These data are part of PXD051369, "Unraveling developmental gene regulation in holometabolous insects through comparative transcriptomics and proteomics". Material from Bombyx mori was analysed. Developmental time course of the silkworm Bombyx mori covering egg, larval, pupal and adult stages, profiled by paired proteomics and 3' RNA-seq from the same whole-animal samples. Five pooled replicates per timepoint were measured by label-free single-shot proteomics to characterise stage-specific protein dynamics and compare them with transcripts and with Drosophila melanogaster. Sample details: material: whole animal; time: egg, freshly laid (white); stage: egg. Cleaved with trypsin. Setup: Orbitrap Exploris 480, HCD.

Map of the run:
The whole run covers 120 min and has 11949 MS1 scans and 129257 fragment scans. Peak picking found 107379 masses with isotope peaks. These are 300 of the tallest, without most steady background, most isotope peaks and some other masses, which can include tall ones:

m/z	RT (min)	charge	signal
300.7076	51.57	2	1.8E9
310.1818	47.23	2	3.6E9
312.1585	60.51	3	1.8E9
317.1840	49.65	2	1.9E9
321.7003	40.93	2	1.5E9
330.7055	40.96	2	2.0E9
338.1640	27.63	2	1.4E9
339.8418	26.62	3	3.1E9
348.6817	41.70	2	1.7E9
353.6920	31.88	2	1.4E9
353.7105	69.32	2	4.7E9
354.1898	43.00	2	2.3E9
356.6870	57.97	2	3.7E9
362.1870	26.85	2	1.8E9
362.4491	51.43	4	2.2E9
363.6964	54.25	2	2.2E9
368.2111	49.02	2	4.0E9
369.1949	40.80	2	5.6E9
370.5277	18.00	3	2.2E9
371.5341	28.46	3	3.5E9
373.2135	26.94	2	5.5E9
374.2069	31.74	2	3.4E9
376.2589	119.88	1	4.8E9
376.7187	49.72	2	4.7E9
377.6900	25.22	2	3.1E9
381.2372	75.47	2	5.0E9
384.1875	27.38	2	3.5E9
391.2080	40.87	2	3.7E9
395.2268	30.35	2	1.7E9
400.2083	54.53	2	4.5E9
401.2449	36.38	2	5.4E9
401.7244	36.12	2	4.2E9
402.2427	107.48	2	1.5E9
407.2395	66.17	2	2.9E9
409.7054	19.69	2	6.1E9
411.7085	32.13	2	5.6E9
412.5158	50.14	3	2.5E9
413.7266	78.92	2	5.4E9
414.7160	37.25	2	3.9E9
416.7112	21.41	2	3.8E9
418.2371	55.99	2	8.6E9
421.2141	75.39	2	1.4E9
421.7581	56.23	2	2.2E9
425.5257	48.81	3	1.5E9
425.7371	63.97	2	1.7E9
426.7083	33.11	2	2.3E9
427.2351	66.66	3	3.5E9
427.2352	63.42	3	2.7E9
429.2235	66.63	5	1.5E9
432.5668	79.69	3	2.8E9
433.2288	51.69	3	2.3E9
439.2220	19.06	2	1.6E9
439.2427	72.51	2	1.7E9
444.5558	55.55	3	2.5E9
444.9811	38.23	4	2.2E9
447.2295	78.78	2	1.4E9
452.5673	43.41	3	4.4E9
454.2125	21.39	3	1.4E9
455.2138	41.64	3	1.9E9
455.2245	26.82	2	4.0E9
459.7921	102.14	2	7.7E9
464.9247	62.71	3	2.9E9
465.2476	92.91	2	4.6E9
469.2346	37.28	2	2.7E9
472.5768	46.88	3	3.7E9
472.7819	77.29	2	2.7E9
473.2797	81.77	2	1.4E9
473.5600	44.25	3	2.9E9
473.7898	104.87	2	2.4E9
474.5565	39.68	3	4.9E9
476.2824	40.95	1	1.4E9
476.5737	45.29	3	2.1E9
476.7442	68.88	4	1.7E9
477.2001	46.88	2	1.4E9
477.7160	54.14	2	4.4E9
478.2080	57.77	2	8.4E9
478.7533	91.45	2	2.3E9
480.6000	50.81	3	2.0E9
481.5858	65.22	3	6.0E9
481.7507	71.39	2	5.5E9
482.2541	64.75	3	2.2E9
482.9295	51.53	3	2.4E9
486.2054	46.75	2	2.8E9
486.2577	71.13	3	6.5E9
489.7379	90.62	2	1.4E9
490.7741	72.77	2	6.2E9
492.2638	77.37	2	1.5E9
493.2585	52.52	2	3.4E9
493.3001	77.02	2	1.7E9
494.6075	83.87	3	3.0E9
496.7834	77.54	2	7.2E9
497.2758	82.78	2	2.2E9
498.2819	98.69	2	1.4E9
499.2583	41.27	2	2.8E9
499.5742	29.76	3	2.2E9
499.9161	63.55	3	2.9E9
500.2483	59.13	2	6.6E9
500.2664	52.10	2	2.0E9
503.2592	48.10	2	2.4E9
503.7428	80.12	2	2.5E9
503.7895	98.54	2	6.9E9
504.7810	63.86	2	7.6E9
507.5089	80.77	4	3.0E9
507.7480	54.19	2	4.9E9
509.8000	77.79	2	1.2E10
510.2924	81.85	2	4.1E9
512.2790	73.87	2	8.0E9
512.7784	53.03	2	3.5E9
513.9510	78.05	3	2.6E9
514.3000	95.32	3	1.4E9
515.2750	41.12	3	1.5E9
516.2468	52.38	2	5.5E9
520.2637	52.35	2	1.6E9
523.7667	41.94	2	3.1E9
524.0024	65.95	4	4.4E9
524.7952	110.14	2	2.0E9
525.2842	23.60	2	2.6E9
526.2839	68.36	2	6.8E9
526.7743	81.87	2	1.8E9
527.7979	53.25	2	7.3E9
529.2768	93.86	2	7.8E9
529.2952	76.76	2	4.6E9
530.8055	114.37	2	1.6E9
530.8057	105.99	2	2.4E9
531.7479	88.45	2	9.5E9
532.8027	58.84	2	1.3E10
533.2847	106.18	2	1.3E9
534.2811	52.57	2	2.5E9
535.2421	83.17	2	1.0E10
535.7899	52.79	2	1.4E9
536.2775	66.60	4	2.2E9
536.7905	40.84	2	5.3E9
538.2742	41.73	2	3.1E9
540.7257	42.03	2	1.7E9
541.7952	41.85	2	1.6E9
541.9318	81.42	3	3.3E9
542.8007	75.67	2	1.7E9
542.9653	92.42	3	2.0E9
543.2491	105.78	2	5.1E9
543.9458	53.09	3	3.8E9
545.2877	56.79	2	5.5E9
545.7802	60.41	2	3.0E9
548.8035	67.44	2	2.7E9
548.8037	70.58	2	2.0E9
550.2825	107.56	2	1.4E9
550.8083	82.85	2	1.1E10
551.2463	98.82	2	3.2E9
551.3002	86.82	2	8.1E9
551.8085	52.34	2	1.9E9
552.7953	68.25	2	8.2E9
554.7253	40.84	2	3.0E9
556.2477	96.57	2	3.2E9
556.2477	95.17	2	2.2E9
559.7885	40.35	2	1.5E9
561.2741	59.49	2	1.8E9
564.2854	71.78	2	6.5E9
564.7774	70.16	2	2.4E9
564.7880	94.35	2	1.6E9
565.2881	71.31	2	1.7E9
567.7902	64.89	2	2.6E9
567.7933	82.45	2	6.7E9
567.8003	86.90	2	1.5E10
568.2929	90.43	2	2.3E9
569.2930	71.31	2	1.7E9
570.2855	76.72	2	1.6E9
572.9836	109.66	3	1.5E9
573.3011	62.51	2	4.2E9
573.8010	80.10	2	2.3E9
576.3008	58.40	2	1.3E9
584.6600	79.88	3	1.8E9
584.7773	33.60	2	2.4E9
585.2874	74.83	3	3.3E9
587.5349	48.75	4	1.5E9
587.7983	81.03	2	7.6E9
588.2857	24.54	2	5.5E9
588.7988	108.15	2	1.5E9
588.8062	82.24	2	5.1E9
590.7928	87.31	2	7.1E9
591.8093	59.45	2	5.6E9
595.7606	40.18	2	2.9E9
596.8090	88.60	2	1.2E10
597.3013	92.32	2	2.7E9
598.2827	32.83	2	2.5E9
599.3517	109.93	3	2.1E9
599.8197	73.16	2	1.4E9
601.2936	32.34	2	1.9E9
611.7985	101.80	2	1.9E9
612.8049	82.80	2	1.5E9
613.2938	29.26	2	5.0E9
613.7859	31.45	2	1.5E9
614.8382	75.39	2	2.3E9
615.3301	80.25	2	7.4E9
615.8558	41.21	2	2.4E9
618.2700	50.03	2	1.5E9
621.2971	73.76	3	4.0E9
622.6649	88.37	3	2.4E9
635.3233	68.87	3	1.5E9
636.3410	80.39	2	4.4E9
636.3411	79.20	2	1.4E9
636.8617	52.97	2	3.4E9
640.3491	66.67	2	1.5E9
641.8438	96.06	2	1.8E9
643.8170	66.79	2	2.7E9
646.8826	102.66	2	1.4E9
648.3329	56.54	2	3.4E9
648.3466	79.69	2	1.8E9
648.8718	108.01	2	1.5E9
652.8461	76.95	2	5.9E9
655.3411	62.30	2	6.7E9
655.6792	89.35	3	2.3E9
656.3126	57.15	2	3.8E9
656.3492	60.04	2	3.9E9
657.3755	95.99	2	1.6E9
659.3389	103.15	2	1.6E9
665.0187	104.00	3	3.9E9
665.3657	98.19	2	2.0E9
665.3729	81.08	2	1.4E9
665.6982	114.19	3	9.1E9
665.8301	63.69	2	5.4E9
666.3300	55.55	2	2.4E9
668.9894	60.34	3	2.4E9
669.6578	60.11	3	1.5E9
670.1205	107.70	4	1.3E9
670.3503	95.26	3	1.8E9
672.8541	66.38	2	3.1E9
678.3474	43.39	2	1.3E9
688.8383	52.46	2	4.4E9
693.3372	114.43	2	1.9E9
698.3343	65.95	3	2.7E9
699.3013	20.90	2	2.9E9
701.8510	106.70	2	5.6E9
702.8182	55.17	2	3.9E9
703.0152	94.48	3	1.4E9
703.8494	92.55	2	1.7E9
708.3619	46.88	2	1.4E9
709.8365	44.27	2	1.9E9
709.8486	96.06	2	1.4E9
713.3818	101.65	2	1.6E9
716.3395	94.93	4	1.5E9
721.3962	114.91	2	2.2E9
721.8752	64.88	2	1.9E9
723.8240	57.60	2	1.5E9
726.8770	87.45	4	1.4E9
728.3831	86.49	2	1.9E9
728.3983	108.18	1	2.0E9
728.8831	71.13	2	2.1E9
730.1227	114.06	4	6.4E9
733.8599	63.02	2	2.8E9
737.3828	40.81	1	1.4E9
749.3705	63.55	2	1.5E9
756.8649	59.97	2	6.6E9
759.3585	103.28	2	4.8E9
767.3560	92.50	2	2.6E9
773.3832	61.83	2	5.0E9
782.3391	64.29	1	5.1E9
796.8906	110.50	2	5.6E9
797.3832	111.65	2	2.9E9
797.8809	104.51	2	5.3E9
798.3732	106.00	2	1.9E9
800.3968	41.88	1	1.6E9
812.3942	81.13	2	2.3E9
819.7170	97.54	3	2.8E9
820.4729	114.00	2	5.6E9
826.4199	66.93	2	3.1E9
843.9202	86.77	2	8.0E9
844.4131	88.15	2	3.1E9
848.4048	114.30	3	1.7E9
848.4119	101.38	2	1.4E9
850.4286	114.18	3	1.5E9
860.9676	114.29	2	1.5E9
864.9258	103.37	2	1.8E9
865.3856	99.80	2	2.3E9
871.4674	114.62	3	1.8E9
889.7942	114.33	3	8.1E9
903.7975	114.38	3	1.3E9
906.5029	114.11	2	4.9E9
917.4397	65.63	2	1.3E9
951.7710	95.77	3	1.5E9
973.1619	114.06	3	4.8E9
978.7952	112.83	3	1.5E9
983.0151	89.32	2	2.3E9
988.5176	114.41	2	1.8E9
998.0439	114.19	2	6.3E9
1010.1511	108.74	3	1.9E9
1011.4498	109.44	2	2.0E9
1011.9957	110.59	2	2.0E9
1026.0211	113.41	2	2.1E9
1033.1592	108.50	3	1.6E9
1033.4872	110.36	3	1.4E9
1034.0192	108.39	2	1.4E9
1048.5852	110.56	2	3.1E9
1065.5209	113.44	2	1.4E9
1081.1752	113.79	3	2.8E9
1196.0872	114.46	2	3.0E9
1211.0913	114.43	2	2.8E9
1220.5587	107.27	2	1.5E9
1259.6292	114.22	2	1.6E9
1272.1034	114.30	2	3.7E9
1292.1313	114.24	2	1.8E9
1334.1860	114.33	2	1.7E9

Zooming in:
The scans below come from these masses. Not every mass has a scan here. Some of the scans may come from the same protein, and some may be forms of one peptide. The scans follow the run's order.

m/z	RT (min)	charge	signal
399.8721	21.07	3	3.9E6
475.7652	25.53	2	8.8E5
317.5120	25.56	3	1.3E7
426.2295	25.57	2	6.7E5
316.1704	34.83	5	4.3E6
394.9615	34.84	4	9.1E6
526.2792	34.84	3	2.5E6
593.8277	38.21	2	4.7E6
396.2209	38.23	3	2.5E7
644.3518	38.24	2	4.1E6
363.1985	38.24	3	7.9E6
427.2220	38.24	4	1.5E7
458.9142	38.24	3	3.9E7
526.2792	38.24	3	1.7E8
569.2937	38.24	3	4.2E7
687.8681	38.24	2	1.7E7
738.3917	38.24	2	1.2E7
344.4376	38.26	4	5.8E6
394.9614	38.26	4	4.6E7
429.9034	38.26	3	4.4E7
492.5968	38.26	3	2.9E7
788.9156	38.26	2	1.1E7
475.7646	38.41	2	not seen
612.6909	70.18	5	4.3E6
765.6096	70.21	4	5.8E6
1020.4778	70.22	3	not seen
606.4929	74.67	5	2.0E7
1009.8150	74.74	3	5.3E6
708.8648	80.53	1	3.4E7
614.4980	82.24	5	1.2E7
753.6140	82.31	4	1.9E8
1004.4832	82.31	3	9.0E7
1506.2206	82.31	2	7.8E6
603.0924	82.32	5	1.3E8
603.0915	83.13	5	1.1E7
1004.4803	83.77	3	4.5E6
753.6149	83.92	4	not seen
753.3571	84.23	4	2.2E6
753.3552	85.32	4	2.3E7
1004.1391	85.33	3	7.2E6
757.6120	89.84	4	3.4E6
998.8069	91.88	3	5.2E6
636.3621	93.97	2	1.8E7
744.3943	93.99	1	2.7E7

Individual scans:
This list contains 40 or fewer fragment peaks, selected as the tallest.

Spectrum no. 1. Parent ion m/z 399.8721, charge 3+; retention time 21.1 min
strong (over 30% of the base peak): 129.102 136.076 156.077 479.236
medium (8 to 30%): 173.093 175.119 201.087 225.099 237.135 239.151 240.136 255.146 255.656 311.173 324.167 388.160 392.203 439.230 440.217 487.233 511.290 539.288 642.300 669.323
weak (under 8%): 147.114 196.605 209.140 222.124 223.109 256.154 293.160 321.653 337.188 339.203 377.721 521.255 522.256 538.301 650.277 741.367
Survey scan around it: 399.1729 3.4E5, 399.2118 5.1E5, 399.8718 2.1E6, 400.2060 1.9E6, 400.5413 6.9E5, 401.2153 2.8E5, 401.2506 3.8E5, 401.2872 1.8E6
Interpretation: QKAEVYSHVH
Estimated probability: 99%
Fragment ions:
ion	m/z
imm Y	136.076
y1	156.077
internal AE-28	173.093
y3^2+	196.605
internal AE	201.087
internal SH	225.099
y2-18	237.135
b2-18	239.151
b2-17	240.136
y2	255.146
b3-17	311.173
y5^2+	321.653
internal SHV	324.167
internal YSH	388.160
y3	392.203
b4-18	439.230
b4-17	440.217
y4	479.236
internal VYSH	487.233
b5-18	538.301
y5	642.300
y6	741.367

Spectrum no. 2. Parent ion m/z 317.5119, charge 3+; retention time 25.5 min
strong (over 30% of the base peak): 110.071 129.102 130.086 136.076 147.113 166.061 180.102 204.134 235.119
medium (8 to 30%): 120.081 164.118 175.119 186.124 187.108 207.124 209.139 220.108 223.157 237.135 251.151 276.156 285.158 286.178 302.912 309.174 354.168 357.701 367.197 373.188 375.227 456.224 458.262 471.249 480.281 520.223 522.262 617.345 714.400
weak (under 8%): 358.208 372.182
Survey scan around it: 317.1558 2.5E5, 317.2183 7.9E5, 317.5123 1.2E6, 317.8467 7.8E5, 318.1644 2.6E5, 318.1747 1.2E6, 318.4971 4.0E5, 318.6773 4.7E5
Interpretation: VHPHLYGK
Estimated probability: 99%
Fragment ions:
ion	m/z
imm H	110.071
y1-18	129.102
y1-17	130.086
imm Y	136.076
y1	147.113
y2-18	186.124
y2-17	187.108
y2	204.134
internal HP-28	207.124
a2	209.139
internal HL-28	223.157
internal HP	235.119
b2	237.135
internal HL	251.151
y5^2+	309.174
y6^2+	357.701
y3	367.197
b4	471.249
y4	480.281
y5	617.345
y6	714.400

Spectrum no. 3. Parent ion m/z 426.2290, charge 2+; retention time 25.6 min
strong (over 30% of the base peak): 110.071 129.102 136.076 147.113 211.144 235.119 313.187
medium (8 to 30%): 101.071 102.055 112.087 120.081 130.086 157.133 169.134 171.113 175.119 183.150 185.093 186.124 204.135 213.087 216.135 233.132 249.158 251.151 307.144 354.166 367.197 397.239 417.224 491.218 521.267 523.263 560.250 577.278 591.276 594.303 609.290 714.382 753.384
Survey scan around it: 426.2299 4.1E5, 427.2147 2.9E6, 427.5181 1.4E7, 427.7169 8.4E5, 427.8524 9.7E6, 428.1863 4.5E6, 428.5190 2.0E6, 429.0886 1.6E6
Compared with scan 2, the neutral mass is about 99.07 Da lighter. The two peak together, so the shorter may have broken off the longer in the ion source. The peaks in common include scan 2's y1, y2 and y3.
Interpretation: HPHLYGK
Estimated probability: 99%
Fragment ions:
ion	m/z
imm H	110.071
y1-18	129.102
y1-17	130.086
imm Y	136.076
y1	147.113
y2-18	186.124
y2	204.135
b2	235.119
internal HL	251.151
b3-18	354.166
y3	367.197
parent-18^2+	417.224

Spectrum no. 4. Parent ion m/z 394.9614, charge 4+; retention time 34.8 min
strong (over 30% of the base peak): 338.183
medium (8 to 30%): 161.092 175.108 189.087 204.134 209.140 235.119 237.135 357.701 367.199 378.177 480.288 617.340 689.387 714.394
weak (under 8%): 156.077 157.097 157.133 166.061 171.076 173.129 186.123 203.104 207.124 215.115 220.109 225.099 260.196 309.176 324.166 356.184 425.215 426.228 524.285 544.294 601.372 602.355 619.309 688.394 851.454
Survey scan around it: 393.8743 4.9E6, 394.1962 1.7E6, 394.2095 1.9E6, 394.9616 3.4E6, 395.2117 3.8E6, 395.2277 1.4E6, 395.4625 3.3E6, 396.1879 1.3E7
Relative to scan 2, this peptide measures about 626.30 Da heavier. Shared peaks include that scan's y2, y3, y4, y5, y5^2+, y6 and y6^2+.
Interpretation: TTSTVHVHPHLYGK
Estimated probability: 99%
Fragment ions:
ion	m/z
a2	175.108
y2-18	186.123
b2	203.104
y2	204.134
y5^2+	309.176
internal TVH	338.183
y6^2+	357.701
y3	367.199
internal STVH	425.215
y7^2+	426.228
y4	480.288
y9^2+	544.294
y5	617.340
y6	714.394
y7	851.454

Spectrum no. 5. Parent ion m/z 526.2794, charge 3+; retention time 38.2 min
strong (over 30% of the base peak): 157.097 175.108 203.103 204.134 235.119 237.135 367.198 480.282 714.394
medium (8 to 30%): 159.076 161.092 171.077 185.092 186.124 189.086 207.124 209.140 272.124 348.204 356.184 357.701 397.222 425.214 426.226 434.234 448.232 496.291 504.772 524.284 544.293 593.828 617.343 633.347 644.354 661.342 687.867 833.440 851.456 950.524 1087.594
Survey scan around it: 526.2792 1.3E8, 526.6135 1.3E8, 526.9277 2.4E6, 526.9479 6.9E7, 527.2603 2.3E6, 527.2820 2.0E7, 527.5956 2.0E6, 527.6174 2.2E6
The same neutral mass as scan 4, at another charge, but 3 min later. The peaks in common include scan 4's y3, y4, y5, y6, y6^2+, y7, y7^2+ and y9^2+.
Interpretation: TTSTVHVHPHLYGK
Estimated probability: 99%
Fragment ions:
ion	m/z
internal TS-28	161.092
internal TS-18	171.077
a2	175.108
b2-18	185.092
y2-18	186.124
internal TS	189.086
b2	203.103
y2	204.134
internal HP-28	207.124
internal VH-28	209.140
internal HP	235.119
internal VH	237.135
b3-18	272.124
internal PHL	348.204
y6^2+	357.701
y3	367.198
internal STVH	425.214
y7^2+	426.226
y4	480.282
y9^2+	544.293
y10^2+	593.828
y5	617.343
y11^2+	644.354
y12^2+	687.867
y6	714.394
y7	851.456
y8	950.524

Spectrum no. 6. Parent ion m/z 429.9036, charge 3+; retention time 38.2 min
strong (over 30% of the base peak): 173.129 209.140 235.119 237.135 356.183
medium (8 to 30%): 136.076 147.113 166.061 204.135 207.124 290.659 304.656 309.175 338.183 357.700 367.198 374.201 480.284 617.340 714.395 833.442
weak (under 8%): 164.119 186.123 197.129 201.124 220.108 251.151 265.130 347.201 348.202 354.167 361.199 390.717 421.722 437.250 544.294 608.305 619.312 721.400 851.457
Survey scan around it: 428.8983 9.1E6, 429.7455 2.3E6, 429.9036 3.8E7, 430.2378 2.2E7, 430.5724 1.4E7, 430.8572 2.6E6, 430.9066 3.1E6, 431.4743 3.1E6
Compared with scan 5, this peptide measures about 289.13 Da lighter. The two peak together, so the shorter may have broken off the longer in the ion source. Shared peaks include that scan's y2, y3, y4, y5, y6, y6^2+, y7 and y9^2+.
Interpretation: TVHVHPHLYGK
Estimated probability: 99%
Fragment ions:
ion	m/z
imm Y	136.076
y1	147.113
a2	173.129
y2-18	186.123
b2	201.124
y2	204.135
internal HP-28	207.124
internal VH-28	209.140
internal HP	235.119
internal VH	237.135
internal HL	251.151
y5^2+	309.175
b3	338.183
internal PHL	348.202
y6^2+	357.700
y3	367.198
b4	437.250
y4	480.284
y9^2+	544.294
y5	617.340
y6	714.395
y7	851.457

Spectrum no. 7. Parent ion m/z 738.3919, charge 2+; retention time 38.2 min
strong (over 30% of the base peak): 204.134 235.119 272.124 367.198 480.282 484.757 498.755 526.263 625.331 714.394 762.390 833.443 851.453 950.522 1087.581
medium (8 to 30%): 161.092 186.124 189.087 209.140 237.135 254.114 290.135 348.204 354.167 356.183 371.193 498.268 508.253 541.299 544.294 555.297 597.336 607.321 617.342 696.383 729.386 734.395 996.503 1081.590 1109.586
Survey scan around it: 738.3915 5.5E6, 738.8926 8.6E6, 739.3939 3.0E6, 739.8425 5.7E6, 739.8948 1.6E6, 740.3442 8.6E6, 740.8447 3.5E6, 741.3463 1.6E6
Against scan 5, the neutral mass is about 101.05 Da lighter. The two peak together, so the shorter may have broken off the longer in the ion source. Recurring here: scan 5's y2, y3, y4, y5, y6, y7, y8 and y9^2+.
Interpretation: TSTVHVHPHLYGK
Estimated probability: 99%
Fragment ions:
ion	m/z
a2	161.092
y2-18	186.124
b2	189.087
y2	204.134
internal VH-28	209.140
internal HP	235.119
internal VH	237.135
b3-18	272.124
b3	290.135
internal PHL	348.204
y3	367.198
b4-18	371.193
y4	480.282
a5	498.268
b9^2+	498.755
b5-18	508.253
b5	526.263
y9^2+	544.294
b10^2+	555.297
a6	597.336
b6-18	607.321
y5	617.342
b6	625.331
y6	714.394
parent-18^2+	729.386
a7	734.395
b7	762.390
y7	851.453
y8	950.522
b9	996.503
a10	1081.590
y9	1087.581
b10	1109.586

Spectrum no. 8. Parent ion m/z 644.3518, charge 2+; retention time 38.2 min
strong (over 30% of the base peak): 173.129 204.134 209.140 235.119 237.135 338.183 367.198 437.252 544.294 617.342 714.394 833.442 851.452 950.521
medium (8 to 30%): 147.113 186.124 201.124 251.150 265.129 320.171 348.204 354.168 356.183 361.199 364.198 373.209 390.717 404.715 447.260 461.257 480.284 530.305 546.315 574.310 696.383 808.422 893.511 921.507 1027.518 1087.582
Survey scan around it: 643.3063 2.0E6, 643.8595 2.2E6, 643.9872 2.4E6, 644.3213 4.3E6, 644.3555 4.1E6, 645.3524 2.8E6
The same neutral mass as scan 6, at another charge and at about the same time. Shared peaks include that scan's y1, y2, y3, y4, y5, y6, y7 and y9^2+.
Interpretation: TVHVHPHLYGK
Estimated probability: 99%
Fragment ions:
ion	m/z
y1	147.113
a2	173.129
y2-18	186.124
b2	201.124
y2	204.134
internal VH-28	209.140
internal HP	235.119
internal VH	237.135
internal HL	251.150
b3-18	320.171
b3	338.183
internal PHL	348.204
y3	367.198
b7^2+	404.715
b4	437.252
b8^2+	461.257
y4	480.284
y9^2+	544.294
a5	546.315
b5	574.310
y5	617.342
y6	714.394
b7	808.422
y7	851.452
a8	893.511
b8	921.507
y8	950.521
y9	1087.582

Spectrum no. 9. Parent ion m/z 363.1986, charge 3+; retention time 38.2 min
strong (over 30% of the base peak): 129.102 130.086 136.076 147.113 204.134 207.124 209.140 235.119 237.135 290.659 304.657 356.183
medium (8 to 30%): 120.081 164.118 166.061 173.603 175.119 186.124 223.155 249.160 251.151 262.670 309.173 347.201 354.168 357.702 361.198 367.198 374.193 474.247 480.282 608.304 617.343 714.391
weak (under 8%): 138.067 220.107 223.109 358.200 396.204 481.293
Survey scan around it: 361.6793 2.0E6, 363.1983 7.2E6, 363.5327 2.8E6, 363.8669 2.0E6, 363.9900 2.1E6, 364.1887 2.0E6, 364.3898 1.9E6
Against scan 2, this peptide measures about 137.06 Da heavier. Recurring here: that scan's y1, y2, y3, y4, y5, y5^2+, y6 and y6^2+. Shifted by that mass: scan 2's b2 to 374.193 (b3 here), b4 to 608.304 (b5 here).
Interpretation: HVHPHLYGK
Estimated probability: 99%
Fragment ions:
ion	m/z
y1-18	129.102
y1-17	130.086
imm Y	136.076
y1	147.113
y2-18	186.124
y2	204.134
internal HP-28	207.124
a2	209.140
internal HL-28	223.155
internal HP	235.119
b2	237.135
internal HL	251.151
b5^2+	304.657
y5^2+	309.173
b3-18	356.183
y6^2+	357.702
b6^2+	361.198
y3	367.198
b3	374.193
y4	480.282
b5	608.304
y5	617.343
y6	714.391

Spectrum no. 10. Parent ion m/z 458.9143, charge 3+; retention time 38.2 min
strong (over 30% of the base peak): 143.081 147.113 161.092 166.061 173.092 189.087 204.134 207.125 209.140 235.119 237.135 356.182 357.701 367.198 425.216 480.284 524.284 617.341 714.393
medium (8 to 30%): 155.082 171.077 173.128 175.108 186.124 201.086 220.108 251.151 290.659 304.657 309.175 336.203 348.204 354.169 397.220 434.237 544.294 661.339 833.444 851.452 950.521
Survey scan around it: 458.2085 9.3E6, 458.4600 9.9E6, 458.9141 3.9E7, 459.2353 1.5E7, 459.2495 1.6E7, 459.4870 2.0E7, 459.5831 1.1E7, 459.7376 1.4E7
Compared with scan 8, this peptide measures about 87.03 Da heavier. The peaks in common include scan 8's y2, y3, y4, y5, y6, y7, y8 and y9^2+. Shifted by that mass: scan 8's b3 to 425.216 (b4 here), b4 to 524.284 (b5 here), b5 to 661.339 (b6 here).
Interpretation: STVHVHPHLYGK
Estimated probability: 99%
Fragment ions:
ion	m/z
y1	147.113
a2	161.092
b2-18	171.077
y2-18	186.124
b2	189.087
y2	204.134
internal HP-28	207.125
internal VH-28	209.140
internal HP	235.119
internal VH	237.135
internal HL	251.151
y5^2+	309.175
internal VHV	336.203
internal PHL	348.204
y6^2+	357.701
y3	367.198
a4	397.220
b4	425.216
y4	480.284
b5	524.284
y9^2+	544.294
y5	617.341
b6	661.339
y6	714.393
y7	851.452
y8	950.521

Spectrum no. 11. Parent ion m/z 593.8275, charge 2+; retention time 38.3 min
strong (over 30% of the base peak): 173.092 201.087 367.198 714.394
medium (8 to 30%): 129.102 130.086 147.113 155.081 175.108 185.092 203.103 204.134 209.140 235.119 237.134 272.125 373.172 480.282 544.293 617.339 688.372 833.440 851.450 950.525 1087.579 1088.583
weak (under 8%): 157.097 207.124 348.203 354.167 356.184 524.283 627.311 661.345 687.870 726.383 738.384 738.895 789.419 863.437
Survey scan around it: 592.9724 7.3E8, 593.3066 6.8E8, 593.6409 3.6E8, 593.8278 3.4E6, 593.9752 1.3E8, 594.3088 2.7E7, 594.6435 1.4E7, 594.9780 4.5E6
Against scan 9, the neutral mass is about 99.07 Da heavier. The two peak together, so the shorter may have broken off the longer in the ion source. Shared peaks include scan 9's y1, y2, y3, y4, y5 and y6.
Interpretation: VHVHPHLYGK
Estimated probability: 99%
Fragment ions:
ion	m/z
y1-18	129.102
y1-17	130.086
y1	147.113
y2	204.134
a2	209.140
b2	237.134
internal PHL	348.203
y3	367.198
y4	480.282
y9^2+	544.293
y5	617.339
y6	714.394
y7	851.450
y8	950.525
y9	1087.579
y9 isotope	1088.583

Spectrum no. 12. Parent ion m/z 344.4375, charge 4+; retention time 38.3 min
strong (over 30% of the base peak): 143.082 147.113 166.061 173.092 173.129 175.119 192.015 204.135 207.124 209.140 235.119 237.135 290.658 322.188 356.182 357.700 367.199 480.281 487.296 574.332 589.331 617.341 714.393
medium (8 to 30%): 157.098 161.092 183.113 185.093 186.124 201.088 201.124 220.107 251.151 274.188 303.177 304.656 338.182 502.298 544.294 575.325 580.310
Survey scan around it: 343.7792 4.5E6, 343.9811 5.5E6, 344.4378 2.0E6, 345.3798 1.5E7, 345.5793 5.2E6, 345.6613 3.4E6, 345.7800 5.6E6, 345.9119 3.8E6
The same neutral mass as scan 10, at another charge and at about the same time. Recurring here: that scan's y1, y2, y3, y4, y5, y6, y6^2+ and y9^2+.
Interpretation: STVHVHPHLYGK
Estimated probability: 99%
Fragment ions:
ion	m/z
y1	147.113
a2	161.092
y2-18	186.124
y2	204.135
internal TVH	338.182
y6^2+	357.700
y3	367.199
y4	480.281
y9^2+	544.294
y5	617.341
y6	714.393

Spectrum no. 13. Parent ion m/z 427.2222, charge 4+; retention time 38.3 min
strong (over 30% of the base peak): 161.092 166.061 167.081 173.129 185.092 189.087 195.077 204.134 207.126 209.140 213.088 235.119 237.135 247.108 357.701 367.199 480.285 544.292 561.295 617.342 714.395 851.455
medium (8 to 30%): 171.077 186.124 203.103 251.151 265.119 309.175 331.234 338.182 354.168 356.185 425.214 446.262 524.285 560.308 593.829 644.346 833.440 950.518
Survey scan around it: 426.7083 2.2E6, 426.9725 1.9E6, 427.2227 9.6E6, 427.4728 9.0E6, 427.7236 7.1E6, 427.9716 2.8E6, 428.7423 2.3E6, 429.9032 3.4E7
Compared with scan 4, the neutral mass is about 129.04 Da heavier. Recurring here: scan 4's y3, y4, y5, y5^2+, y6, y6^2+, y7 and y9^2+.
Interpretation: ETTSTVHVHPHLYGK
Estimated probability: 99%
Fragment ions:
ion	m/z
y2-18	186.124
a2	203.103
y2	204.134
b2-18	213.088
y5^2+	309.175
internal TVH	338.182
y6^2+	357.701
y3	367.199
internal STVH	425.214
y4	480.285
y9^2+	544.292
y10^2+	593.829
y5	617.342
y6	714.395
y7	851.455
y8	950.518

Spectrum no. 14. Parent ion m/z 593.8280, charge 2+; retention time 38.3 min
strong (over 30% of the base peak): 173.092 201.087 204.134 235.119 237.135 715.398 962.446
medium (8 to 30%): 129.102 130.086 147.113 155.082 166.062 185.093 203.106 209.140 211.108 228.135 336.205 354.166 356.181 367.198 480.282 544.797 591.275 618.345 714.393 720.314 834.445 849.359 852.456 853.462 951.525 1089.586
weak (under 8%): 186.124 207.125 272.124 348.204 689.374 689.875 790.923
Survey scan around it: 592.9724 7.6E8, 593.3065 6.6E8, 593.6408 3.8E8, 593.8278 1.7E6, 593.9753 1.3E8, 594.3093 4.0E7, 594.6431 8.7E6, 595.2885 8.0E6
Same precursor as scan 11 and at about the same time. Shared peaks include scan 11's b2, y1, y2, y3, y4 and y6.
Interpretation: VHVHPHLYGK
Estimated probability: 99%
Fragment ions:
ion	m/z
y1-18	129.102
y1-17	130.086
y1	147.113
y2-18	186.124
y2	204.134
a2	209.140
b2	237.135
b3	336.205
internal PHL	348.204
y3	367.198
y4	480.282
y6	714.393

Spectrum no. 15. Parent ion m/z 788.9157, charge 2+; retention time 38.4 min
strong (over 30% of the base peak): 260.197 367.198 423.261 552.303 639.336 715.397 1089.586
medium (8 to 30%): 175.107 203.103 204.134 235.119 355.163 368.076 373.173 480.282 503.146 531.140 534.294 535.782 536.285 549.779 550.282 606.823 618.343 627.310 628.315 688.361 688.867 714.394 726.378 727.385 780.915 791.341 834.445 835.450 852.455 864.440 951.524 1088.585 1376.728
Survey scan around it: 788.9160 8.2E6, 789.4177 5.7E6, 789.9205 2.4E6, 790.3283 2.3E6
The same neutral mass as scan 4, in a different charge state, but 4 min later. Recurring here: that scan's b2, y2, y3, y4 and y6.
Interpretation: TTSTVHVHPHLYGK
Estimated probability: 99%
Fragment ions:
ion	m/z
a2	175.107
b2	203.103
y2	204.134
y3	367.198
b4-18	373.173
y4	480.282
y9-17^2+	535.782
y9-17^2+ isotope	536.285
b6	627.310
y6	714.394
b7	726.378

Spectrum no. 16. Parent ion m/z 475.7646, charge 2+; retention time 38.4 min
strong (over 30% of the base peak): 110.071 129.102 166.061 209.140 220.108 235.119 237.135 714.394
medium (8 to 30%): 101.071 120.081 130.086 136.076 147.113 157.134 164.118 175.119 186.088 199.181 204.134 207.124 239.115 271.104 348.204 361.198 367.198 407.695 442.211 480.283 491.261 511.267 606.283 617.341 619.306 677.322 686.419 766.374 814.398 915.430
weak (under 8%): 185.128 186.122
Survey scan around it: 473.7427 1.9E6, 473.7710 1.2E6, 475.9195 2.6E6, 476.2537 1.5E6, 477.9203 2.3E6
Same neutral mass as scan 2, at another charge, but 13 min later. Recurring here: that scan's b2, y1, y2, y3, y4, y5 and y6.
Interpretation: VHPHLYGK
Estimated probability: 99%
Fragment ions:
ion	m/z
imm H	110.071
y1-18	129.102
y1-17	130.086
imm Y	136.076
y1	147.113
y2-18	186.122
y2	204.134
internal HP-28	207.124
a2	209.140
internal HP	235.119
b2	237.135
internal PHL	348.204
y3	367.198
y4	480.283
internal PHLY	511.267
y5	617.341
y6	714.394

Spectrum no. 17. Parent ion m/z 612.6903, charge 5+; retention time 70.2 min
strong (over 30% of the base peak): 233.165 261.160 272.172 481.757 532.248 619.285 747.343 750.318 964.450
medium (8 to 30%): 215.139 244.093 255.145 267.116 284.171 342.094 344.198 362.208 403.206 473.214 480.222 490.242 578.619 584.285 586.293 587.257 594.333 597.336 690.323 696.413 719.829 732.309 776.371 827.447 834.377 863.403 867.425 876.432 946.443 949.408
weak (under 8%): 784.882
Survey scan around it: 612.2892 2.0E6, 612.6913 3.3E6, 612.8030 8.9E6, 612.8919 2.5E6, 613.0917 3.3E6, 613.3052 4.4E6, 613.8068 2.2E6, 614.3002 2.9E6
Interpretation: QKAEVYSHVHM(ox)ELISVDQDSGAEW(diox)PR
Estimated probability: 30%
Other possibilities: anything else (confidence 70%)
Fragment ions:
ion	m/z
y2-17	255.145
y2	272.172
y3-17	473.214
y3	490.242
y4	619.285
y5	690.323
b12-17^2+	719.829
y6	747.343
b13-17^2+	776.371
b13^2+	784.882
y7	834.377
b15-17^2+	876.432
y8	949.408

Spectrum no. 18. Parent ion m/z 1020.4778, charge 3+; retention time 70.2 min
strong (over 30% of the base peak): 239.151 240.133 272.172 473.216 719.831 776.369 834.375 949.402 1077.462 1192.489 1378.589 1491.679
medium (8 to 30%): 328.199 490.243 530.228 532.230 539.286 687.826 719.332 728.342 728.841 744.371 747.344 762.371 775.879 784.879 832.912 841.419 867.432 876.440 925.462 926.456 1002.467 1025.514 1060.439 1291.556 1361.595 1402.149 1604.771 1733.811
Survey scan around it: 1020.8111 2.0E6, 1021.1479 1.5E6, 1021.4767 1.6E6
Interpretation: QKAEVYSHVHM(ox)ELISVDQDSGAEW(diox)PR
Estimated probability: 75%
Other possibilities: QKAEVYSHVH(ox)MELISVDQDSGAEW(diox)PR (confidence 10%); anything else (confidence 15%)
Fragment ions, assuming the first:
ion	m/z
b2-18	239.151
b2-17	240.133
y2	272.172
b3	328.199
y3-17	473.216
y3	490.243
y9-18^2+	530.228
b5-17	539.286
b12-18^2+	719.332
b12-17^2+	719.831
b12^2+	728.342
b12^2+ isotope	728.841
y6	747.344
b13-18^2+	775.879
b13-17^2+	776.369
b13^2+	784.879
b14-17^2+	832.912
y7	834.375
b14^2+	841.419
b8-18	925.462
y8	949.402
b9-17	1025.514
y9-17	1060.439
y9	1077.462
y10	1192.489
y11	1291.556
y12	1378.589
y24^2+	1402.149
y13	1491.679
y14	1604.771
y15	1733.811

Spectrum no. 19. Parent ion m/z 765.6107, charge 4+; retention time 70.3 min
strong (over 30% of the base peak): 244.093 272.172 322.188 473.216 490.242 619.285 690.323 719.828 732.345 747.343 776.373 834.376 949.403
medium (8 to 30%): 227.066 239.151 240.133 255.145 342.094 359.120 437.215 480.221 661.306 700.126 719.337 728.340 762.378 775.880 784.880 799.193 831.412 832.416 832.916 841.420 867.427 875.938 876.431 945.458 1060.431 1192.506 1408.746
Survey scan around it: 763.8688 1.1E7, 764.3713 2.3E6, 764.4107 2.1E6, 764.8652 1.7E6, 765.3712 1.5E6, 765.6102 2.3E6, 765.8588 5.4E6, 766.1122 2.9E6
Interpretation: QKAEVYSHVHM(ox)ELISVDQDSGAEW(diox)PR
Estimated probability: 30%
Other possibilities: anything else (confidence 70%)
Fragment ions:
ion	m/z
b2-18	239.151
b2-17	240.133
internal DQ	244.093
y2-17	255.145
y2	272.172
internal DQD	359.120
y3-17	473.216
y3	490.242
y4	619.285
y5	690.323
b12-18^2+	719.337
b12-17^2+	719.828
b12^2+	728.340
y6	747.343
b13-18^2+	775.880
b13-17^2+	776.373
b13^2+	784.880
b14-18^2+	832.416
b14-17^2+	832.916
y7	834.376
b14^2+	841.420
b15-18^2+	875.938
b15-17^2+	876.431
y8	949.403
y9-17	1060.431

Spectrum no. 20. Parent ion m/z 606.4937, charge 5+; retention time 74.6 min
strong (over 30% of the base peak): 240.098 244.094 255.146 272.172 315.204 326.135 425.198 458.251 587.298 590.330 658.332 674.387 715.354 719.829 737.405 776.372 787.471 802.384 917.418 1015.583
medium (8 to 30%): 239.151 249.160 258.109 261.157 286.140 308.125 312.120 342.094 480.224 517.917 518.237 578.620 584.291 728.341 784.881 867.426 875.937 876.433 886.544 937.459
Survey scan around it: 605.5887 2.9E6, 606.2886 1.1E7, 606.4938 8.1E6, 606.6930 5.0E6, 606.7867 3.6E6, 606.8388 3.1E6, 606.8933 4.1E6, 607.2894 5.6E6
Interpretation: QKAEVYSHVHM(ox)ELISVDQDSGAEWPR isolated at M+1
Estimated probability: 70%
Other possibilities: QKAEVYSH(ox)VHMELISVDQDSGAEWPR isolated at M+1 (confidence 10%); QKAEVYSHVH(ox)MELISVDQDSGAEWPR isolated at M+1 (confidence 10%)
Fragment ions, assuming the first:
ion	m/z
b2-18	239.151
internal GAE-18	240.098
internal DQ	244.094
y2-17	255.146
internal GAE	258.109
y2	272.172
y3	458.251
y4	587.298
y5	658.332
y6	715.354
b12-17^2+	719.829
b12^2+	728.341
b13-17^2+	776.372
b13^2+	784.881
y7	802.384
b15-18^2+	875.937
b15-17^2+	876.433
y8	917.418

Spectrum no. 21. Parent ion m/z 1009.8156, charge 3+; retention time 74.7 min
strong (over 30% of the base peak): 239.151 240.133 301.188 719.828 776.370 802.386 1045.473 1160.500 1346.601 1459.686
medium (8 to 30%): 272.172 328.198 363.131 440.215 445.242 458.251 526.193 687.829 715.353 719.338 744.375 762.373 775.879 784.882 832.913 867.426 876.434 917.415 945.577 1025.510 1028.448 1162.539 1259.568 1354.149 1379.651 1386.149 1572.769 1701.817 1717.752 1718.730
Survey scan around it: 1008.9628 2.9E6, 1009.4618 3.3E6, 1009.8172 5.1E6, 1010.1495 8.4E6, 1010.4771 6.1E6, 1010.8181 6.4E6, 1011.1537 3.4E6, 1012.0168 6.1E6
Interpretation: QKAEVYSHVHM(ox)ELISVDQDSGAEWPR
Estimated probability: 99%
Fragment ions:
ion	m/z
b2-18	239.151
b2-17	240.133
y2	272.172
b3	328.198
b4-17	440.215
y3	458.251
y6	715.353
b12-18^2+	719.338
b12-17^2+	719.828
b13-18^2+	775.879
b13-17^2+	776.370
b13^2+	784.882
y7	802.386
b14-17^2+	832.913
b15-17^2+	876.434
y8	917.415
b9-17	1025.510
y9-17	1028.448
y9	1045.473
y10	1160.500
y11	1259.568
y12	1346.601
y24-64^2+	1354.149
y24^2+	1386.149
y13	1459.686
y14	1572.769
y15	1701.817

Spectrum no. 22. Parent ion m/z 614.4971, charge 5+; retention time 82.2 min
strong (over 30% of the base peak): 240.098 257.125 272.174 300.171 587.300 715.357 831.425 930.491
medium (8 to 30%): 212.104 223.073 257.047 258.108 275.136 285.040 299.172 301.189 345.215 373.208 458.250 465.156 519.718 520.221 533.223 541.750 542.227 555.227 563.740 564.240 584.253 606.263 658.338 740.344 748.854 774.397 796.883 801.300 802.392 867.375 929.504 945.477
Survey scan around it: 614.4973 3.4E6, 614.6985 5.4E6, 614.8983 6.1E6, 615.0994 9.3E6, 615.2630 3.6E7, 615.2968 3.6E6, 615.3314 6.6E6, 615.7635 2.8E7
Interpretation: QK(cam)AEVYSHVHMELISVDQDSGAEWPR
Estimated probability: 15%
Other possibilities: QKAEVYSH(cam)VHMELISVDQDSGAEWPR (confidence 10%); QKAEVYSHVH(cam)MELISVDQDSGAEWPR (confidence 10%); anything else (confidence 65%)
Fragment ions, assuming the first:
ion	m/z
y2	272.174
y3	458.250
y4	587.300
y5	658.338
y6	715.357
b12-17^2+	740.344
b12^2+	748.854
b13-17^2+	796.883
y7	802.392

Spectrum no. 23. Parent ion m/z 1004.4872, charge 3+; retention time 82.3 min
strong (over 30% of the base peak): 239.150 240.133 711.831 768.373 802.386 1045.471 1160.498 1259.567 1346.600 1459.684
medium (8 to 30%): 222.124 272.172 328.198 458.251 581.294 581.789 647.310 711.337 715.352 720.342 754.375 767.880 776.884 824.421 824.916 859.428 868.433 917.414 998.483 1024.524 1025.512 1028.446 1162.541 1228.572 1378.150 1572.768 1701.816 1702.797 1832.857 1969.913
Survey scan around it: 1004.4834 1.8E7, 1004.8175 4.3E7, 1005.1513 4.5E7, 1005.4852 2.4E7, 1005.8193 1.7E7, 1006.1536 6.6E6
Compared with scan 21, the neutral mass is about 15.99 Da lighter. Shared peaks include that scan's y8, y9, y10, y11, y12, y13, y14 and y15. Shifted by that mass, divided by the ion's charge: that scan's b13^2+ to 776.884, y24^2+ to 1378.150.
Interpretation: QKAEVYSHVHMELISVDQDSGAEWPR
Estimated probability: 99%
Fragment ions:
ion	m/z
b2-18	239.150
b2-17	240.133
y2	272.172
b3	328.198
y3	458.251
b10-18^2+	581.294
b10-17^2+	581.789
b11-17^2+	647.310
b12-18^2+	711.337
b12-17^2+	711.831
y6	715.352
b12^2+	720.342
b13-18^2+	767.880
b13-17^2+	768.373
b13^2+	776.884
y7	802.386
b14-18^2+	824.421
b14-17^2+	824.916
b15-17^2+	868.433
y8	917.414
parent-18^3+	998.483
b9-18	1024.524
b9-17	1025.512
y9-17	1028.446
y9	1045.471
y10	1160.498
y21^2+	1228.572
y11	1259.567
y12	1346.600
y24^2+	1378.150
y13	1459.684
y14	1572.768
y15	1701.816
y16	1832.857
y17	1969.913

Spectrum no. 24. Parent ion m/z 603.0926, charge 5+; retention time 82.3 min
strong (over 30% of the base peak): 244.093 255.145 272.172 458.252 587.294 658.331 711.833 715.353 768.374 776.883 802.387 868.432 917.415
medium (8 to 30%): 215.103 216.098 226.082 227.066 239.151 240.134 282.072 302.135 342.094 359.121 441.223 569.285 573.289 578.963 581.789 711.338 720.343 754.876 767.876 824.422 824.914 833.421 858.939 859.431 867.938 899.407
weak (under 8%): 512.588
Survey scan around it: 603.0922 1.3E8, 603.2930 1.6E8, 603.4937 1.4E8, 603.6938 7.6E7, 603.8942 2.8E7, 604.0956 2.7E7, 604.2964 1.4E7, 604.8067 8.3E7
The same neutral mass as scan 23, at another charge and at about the same time. The peaks in common include that scan's b12^2+, b13^2+, y2, y3, y6, y7 and y8.
Interpretation: QKAEVYSHVHMELISVDQDSGAEWPR
Estimated probability: 90%
Fragment ions:
ion	m/z
internal VD	215.103
internal SGA	216.098
b2-18	239.151
b2-17	240.134
internal DQ	244.093
y2-17	255.145
y2	272.172
internal SVD	302.135
internal DQD	359.121
y3-17	441.223
y3	458.252
y4-18	569.285
b10-17^2+	581.789
y4	587.294
y5	658.331
b12-18^2+	711.338
b12-17^2+	711.833
y6	715.353
b12^2+	720.343
b13-18^2+	767.876
b13-17^2+	768.374
b13^2+	776.883
y7	802.387
b14-18^2+	824.422
b14-17^2+	824.914
b14^2+	833.421
b15-18^2+	867.938
b15-17^2+	868.432
y8-18	899.407
y8	917.415

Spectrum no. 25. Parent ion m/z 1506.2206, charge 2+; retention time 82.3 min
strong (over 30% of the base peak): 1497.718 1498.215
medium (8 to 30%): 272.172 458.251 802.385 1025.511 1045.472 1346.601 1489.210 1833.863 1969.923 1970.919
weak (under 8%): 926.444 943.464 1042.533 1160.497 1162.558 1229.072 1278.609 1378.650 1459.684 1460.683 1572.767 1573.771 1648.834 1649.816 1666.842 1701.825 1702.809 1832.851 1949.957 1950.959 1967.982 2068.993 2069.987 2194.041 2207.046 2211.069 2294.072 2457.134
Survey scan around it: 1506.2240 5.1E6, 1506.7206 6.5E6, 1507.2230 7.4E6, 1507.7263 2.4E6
The same neutral mass as scan 24, in a different charge state and at about the same time. The peaks in common include scan 24's y2, y3 and y7.
Interpretation: QKAEVYSHVHMELISVDQDSGAEWPR
Estimated probability: 90%
Fragment ions:
ion	m/z
y2	272.172
y3	458.251
y7	802.385
b8-17	926.444
b8	943.464
b9-17	1025.511
b9	1042.533
y9	1045.472
y10	1160.497
b10-17	1162.558
y12	1346.601
y13	1459.684
y13 isotope	1460.683
parent-17^2+	1497.718
parent-17^2+ isotope	1498.215
y14	1572.767
y14 isotope	1573.771
y15	1701.825
y16	1832.851
y16 isotope	1833.863
b17-17	1949.957
b17-17 isotope	1950.959
y17	1969.923
y17 isotope	1970.919
y18	2068.993

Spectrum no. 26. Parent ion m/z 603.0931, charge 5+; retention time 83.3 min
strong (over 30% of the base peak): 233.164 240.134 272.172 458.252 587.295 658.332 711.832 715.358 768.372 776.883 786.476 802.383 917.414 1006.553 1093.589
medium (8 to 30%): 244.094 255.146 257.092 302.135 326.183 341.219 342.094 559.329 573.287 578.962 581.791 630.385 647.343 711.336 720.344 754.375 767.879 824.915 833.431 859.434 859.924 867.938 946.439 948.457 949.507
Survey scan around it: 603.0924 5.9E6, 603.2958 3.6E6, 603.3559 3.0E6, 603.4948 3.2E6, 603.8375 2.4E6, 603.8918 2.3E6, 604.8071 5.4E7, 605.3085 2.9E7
Same neutral mass as scan 25, at another charge. Recurring here: scan 25's y2, y3 and y7.
Interpretation: QKAEVYSHVHMELISVDQDSGAEWPR
Estimated probability: 90%
Fragment ions:
ion	m/z
b2-17	240.134
internal DQ	244.094
y2-17	255.146
y2	272.172
internal SVD	302.135
y3	458.252
b10-17^2+	581.791
y4	587.295
y5	658.332
b12-18^2+	711.336
b12-17^2+	711.832
y6	715.358
b12^2+	720.344
b13-18^2+	767.879
b13-17^2+	768.372
b13^2+	776.883
y7	802.383
b14-17^2+	824.915
b14^2+	833.431
b15-18^2+	867.938
y8	917.414
b25^3+	946.439

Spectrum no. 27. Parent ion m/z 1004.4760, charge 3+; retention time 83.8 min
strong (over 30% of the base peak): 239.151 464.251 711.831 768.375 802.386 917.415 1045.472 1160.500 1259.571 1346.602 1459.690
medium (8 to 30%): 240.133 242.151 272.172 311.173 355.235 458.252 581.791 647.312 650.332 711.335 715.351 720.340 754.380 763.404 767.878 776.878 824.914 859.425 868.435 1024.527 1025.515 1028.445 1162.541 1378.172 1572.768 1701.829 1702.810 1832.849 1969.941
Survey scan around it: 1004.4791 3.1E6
The same neutral mass as scan 24, in a different charge state, but 2 min later. The peaks in common include scan 24's b12^2+, b13^2+, y2, y3, y6, y7 and y8.
Interpretation: QKAEVYSHVHMELISVDQDSGAEWPR
Estimated probability: 90%
Fragment ions:
ion	m/z
b2-18	239.151
b2-17	240.133
y2	272.172
b3-17	311.173
y3	458.252
b10-17^2+	581.791
b11-17^2+	647.312
b12-18^2+	711.335
b12-17^2+	711.831
y6	715.351
b12^2+	720.340
b13-18^2+	767.878
b13-17^2+	768.375
b13^2+	776.878
y7	802.386
b14-17^2+	824.914
b15-17^2+	868.435
y8	917.415
b9-18	1024.527
b9-17	1025.515
y9-17	1028.445
y9	1045.472
y10	1160.500
y11	1259.571
y12	1346.602
y13	1459.690
y14	1572.768
y15	1701.829
y16	1832.849

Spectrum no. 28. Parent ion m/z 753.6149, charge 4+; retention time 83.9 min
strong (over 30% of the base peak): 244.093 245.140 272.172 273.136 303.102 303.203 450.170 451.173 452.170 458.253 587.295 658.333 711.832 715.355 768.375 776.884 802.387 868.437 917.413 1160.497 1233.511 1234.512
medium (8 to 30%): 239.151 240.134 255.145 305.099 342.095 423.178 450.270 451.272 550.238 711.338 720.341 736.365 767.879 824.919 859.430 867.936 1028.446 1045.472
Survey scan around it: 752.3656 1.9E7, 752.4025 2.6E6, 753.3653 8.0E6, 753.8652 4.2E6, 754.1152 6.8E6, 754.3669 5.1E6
The same neutral mass as scan 26, in a different charge state. The peaks in common include that scan's b13^2+, y2, y3, y4, y5, y6, y7 and y8.
Interpretation: QKAEVYSHVHMELISVDQDSGAEWPR
Estimated probability: 90%
Fragment ions:
ion	m/z
b2-18	239.151
b2-17	240.134
internal DQ	244.093
y2-17	255.145
y2	272.172
y3	458.253
y4	587.295
y5	658.333
b12-18^2+	711.338
b12-17^2+	711.832
y6	715.355
b12^2+	720.341
b13-18^2+	767.879
b13-17^2+	768.375
b13^2+	776.884
y7	802.387
b14-17^2+	824.919
b15-18^2+	867.936
b15-17^2+	868.437
y8	917.413
y9-17	1028.446
y9	1045.472
y10	1160.497

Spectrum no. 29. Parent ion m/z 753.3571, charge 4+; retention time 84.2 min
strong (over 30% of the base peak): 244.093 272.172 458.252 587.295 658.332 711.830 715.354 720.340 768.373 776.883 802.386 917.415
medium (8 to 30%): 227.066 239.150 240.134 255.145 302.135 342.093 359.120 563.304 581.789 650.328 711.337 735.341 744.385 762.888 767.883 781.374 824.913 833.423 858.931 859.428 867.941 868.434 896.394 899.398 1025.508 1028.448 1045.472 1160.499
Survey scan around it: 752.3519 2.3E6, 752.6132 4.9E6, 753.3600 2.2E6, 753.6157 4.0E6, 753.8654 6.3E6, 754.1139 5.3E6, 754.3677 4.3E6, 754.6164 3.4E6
Against scan 21, this peptide measures about 17.03 Da lighter. Shared peaks include scan 21's y2, y3, y6, y7, y8, y9 and y10.
Interpretation: (pyro)-QKAEVYSHVHM(ox)ELISVDQDSGAEWPR
Estimated probability: 90%
Fragment ions:
ion	m/z
b2	240.134
internal DQ	244.093
y2-17	255.145
y2	272.172
internal SVD	302.135
internal DQD	359.120
y3	458.252
b10^2+	581.789
y4	587.295
y5	658.332
y6	715.354
y7	802.386
y8-18	899.398
y8	917.415
b9	1025.508
y9-17	1028.448
y9	1045.472
y10	1160.499

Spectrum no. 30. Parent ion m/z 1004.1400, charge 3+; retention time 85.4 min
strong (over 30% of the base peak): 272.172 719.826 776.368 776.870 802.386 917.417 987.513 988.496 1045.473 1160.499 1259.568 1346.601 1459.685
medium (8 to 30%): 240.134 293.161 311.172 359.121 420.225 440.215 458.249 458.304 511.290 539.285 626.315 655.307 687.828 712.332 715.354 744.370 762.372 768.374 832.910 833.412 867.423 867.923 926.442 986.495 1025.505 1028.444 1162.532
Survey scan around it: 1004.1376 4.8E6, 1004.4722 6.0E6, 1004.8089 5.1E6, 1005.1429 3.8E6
Same neutral mass as scan 29, at another charge. Recurring here: scan 29's b9, y2, y3, y6, y7, y8, y9 and y10.
Interpretation: (pyro)-QKAEVYSHVHM(ox)ELISVDQDSGAEWPR
Estimated probability: 99%
Fragment ions:
ion	m/z
b2	240.134
y2	272.172
b3-18	293.161
b3	311.172
internal DQD	359.121
b4	440.215
y3	458.249
a5	511.290
b5	539.285
b11^2+	655.307
y6	715.354
b12^2+	719.826
b13^2+	776.368
b13^2+ isotope	776.870
y7	802.386
b14^2+	832.910
b14^2+ isotope	833.412
b15-18^2+	867.423
b15-18^2+ isotope	867.923
y8	917.417
b8	926.442
b9	1025.505
y9-17	1028.444
y9	1045.473
y10	1160.499
y11	1259.568
y12	1346.601
y13	1459.685

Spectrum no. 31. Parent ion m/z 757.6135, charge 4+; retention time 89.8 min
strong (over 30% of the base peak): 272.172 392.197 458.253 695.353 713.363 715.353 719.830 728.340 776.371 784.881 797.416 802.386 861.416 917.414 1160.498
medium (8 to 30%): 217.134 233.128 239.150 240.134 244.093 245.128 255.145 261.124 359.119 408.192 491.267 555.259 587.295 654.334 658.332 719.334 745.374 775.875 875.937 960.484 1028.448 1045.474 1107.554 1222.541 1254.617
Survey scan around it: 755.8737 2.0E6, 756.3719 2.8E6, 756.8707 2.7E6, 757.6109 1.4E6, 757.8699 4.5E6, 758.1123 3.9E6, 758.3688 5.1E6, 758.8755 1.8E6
The same neutral mass as scan 21, in a different charge state, but 15 min later. Shared peaks include scan 21's b13^2+, y2, y3, y6, y7, y8, y9 and y10.
Interpretation: QKAEVYSHVHM(ox)ELISVDQDSGAEWPR
Estimated probability: 90%
Fragment ions:
ion	m/z
b2-18	239.150
b2-17	240.134
internal DQ	244.093
y2-17	255.145
y2	272.172
internal DQD	359.119
y3	458.253
y4	587.295
y5	658.332
y6	715.353
b12-18^2+	719.334
b12-17^2+	719.830
b12^2+	728.340
b13-18^2+	775.875
b13-17^2+	776.371
b13^2+	784.881
y7	802.386
b15-18^2+	875.937
y8	917.414
y9-17	1028.448
y9	1045.474
y10	1160.498

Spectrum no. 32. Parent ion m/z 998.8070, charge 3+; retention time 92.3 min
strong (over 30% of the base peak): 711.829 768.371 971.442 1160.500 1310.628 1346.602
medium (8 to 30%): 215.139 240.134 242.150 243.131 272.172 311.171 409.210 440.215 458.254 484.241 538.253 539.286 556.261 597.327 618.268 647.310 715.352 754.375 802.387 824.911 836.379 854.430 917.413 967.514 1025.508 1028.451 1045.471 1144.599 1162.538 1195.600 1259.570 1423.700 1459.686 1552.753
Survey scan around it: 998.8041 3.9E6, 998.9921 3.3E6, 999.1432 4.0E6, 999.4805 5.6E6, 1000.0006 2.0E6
Against scan 30, this peptide measures about 16.00 Da lighter. Recurring here: that scan's y6, y7, y8, y9, y10, y11, y12 and y13. Shifted by that mass, divided by the ion's charge: that scan's b11^2+ to 647.310, b12^2+ to 711.829, b13^2+ to 768.371, b14^2+ to 824.911.
Interpretation: (pyro)-QKAEVYSHVHMELISVDQDSGAEWPR
Estimated probability: 99%
Fragment ions:
ion	m/z
b2	240.134
y2	272.172
b3	311.171
b4	440.215
y3	458.254
b5	539.286
b11^2+	647.310
b12^2+	711.829
y6	715.352
b13^2+	768.371
y7	802.387
b14^2+	824.911
y8	917.413
b9	1025.508
y9-17	1028.451
y9	1045.471
y10	1160.500
y11	1259.570
y12	1346.602
y13	1459.686
Apparently also in the isolation window: ELTTEIDNNIEQISSYK (2+), giving y4 484.241, y5 597.327, y7 854.430, y8 967.514, y10 1195.600, y11 1310.628, y13 1552.753

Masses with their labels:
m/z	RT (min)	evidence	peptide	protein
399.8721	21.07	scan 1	QKAEVYSHVH	VG
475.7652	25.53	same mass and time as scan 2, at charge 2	VHPHLYGK	VG
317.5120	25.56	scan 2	VHPHLYGK	VG
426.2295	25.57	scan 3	HPHLYGK	VG
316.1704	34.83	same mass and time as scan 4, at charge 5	TTSTVHVHPHLYGK	VG
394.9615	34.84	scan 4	TTSTVHVHPHLYGK	VG
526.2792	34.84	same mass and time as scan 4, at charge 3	TTSTVHVHPHLYGK	VG
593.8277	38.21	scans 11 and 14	VHVHPHLYGK	VG
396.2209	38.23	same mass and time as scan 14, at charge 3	VHVHPHLYGK	VG
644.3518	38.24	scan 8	TVHVHPHLYGK	VG
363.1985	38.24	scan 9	HVHPHLYGK	VG
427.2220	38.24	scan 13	ETTSTVHVHPHLYGK	VG
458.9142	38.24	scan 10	STVHVHPHLYGK	VG
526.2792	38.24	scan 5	TTSTVHVHPHLYGK	VG
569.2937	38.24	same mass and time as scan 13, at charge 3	ETTSTVHVHPHLYGK	VG
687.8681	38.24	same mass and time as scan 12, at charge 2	STVHVHPHLYGK	VG
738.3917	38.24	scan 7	TSTVHVHPHLYGK	VG
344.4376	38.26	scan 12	STVHVHPHLYGK	VG
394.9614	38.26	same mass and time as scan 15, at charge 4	TTSTVHVHPHLYGK	VG
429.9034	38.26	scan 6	TVHVHPHLYGK	VG
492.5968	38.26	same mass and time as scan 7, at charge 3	TSTVHVHPHLYGK	VG
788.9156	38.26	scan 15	TTSTVHVHPHLYGK	VG
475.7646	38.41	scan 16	VHPHLYGK	VG
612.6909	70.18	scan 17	QKAEVYSHVHM(ox)ELISVDQDSGAEW(diox)PR (only a guess)	VG, if the peptide is right
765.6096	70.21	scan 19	QKAEVYSHVHM(ox)ELISVDQDSGAEW(diox)PR (only a guess)	VG, if the peptide is right
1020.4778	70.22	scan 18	QKAEVYSHVHM(ox)ELISVDQDSGAEW(diox)PR (site uncertain)	VG
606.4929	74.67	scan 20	QKAEVYSHVHM(ox)ELISVDQDSGAEWPR isolated at M+1 (site uncertain)	VG
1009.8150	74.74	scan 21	QKAEVYSHVHM(ox)ELISVDQDSGAEWPR	VG
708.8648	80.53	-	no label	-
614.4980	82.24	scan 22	QK(cam)AEVYSHVHMELISVDQDSGAEWPR (only a guess)	VG, if the peptide is right
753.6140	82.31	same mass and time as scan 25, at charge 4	QKAEVYSHVHMELISVDQDSGAEWPR	VG
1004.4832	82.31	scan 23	QKAEVYSHVHMELISVDQDSGAEWPR	VG
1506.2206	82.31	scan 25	QKAEVYSHVHMELISVDQDSGAEWPR	VG
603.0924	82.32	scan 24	QKAEVYSHVHMELISVDQDSGAEWPR	VG
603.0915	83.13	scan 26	QKAEVYSHVHMELISVDQDSGAEWPR	VG
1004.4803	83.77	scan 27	QKAEVYSHVHMELISVDQDSGAEWPR	VG
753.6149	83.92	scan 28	QKAEVYSHVHMELISVDQDSGAEWPR	VG
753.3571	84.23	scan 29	(pyro)-QKAEVYSHVHM(ox)ELISVDQDSGAEWPR	VG
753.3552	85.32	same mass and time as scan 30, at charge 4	(pyro)-QKAEVYSHVHM(ox)ELISVDQDSGAEWPR	VG
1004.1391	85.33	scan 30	(pyro)-QKAEVYSHVHM(ox)ELISVDQDSGAEWPR	VG
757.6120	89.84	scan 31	QKAEVYSHVHM(ox)ELISVDQDSGAEWPR	VG
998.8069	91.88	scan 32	(pyro)-QKAEVYSHVHMELISVDQDSGAEWPR	VG
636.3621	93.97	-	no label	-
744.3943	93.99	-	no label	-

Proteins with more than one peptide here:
- Scans 1, 2, 3, 4, 5, 6, 7, 8, 9, 10, 11, 12, 13, 14, 15, 16, 18, 20, 21, 23, 24, 25, 26, 27, 28, 29, 30, 31 and 32: 11 peptides of Vitellogenin (VG, Q27309). These scans cover residues 271-311 of its 1782 residues. Scans 17, 19 and 22 may belong here too.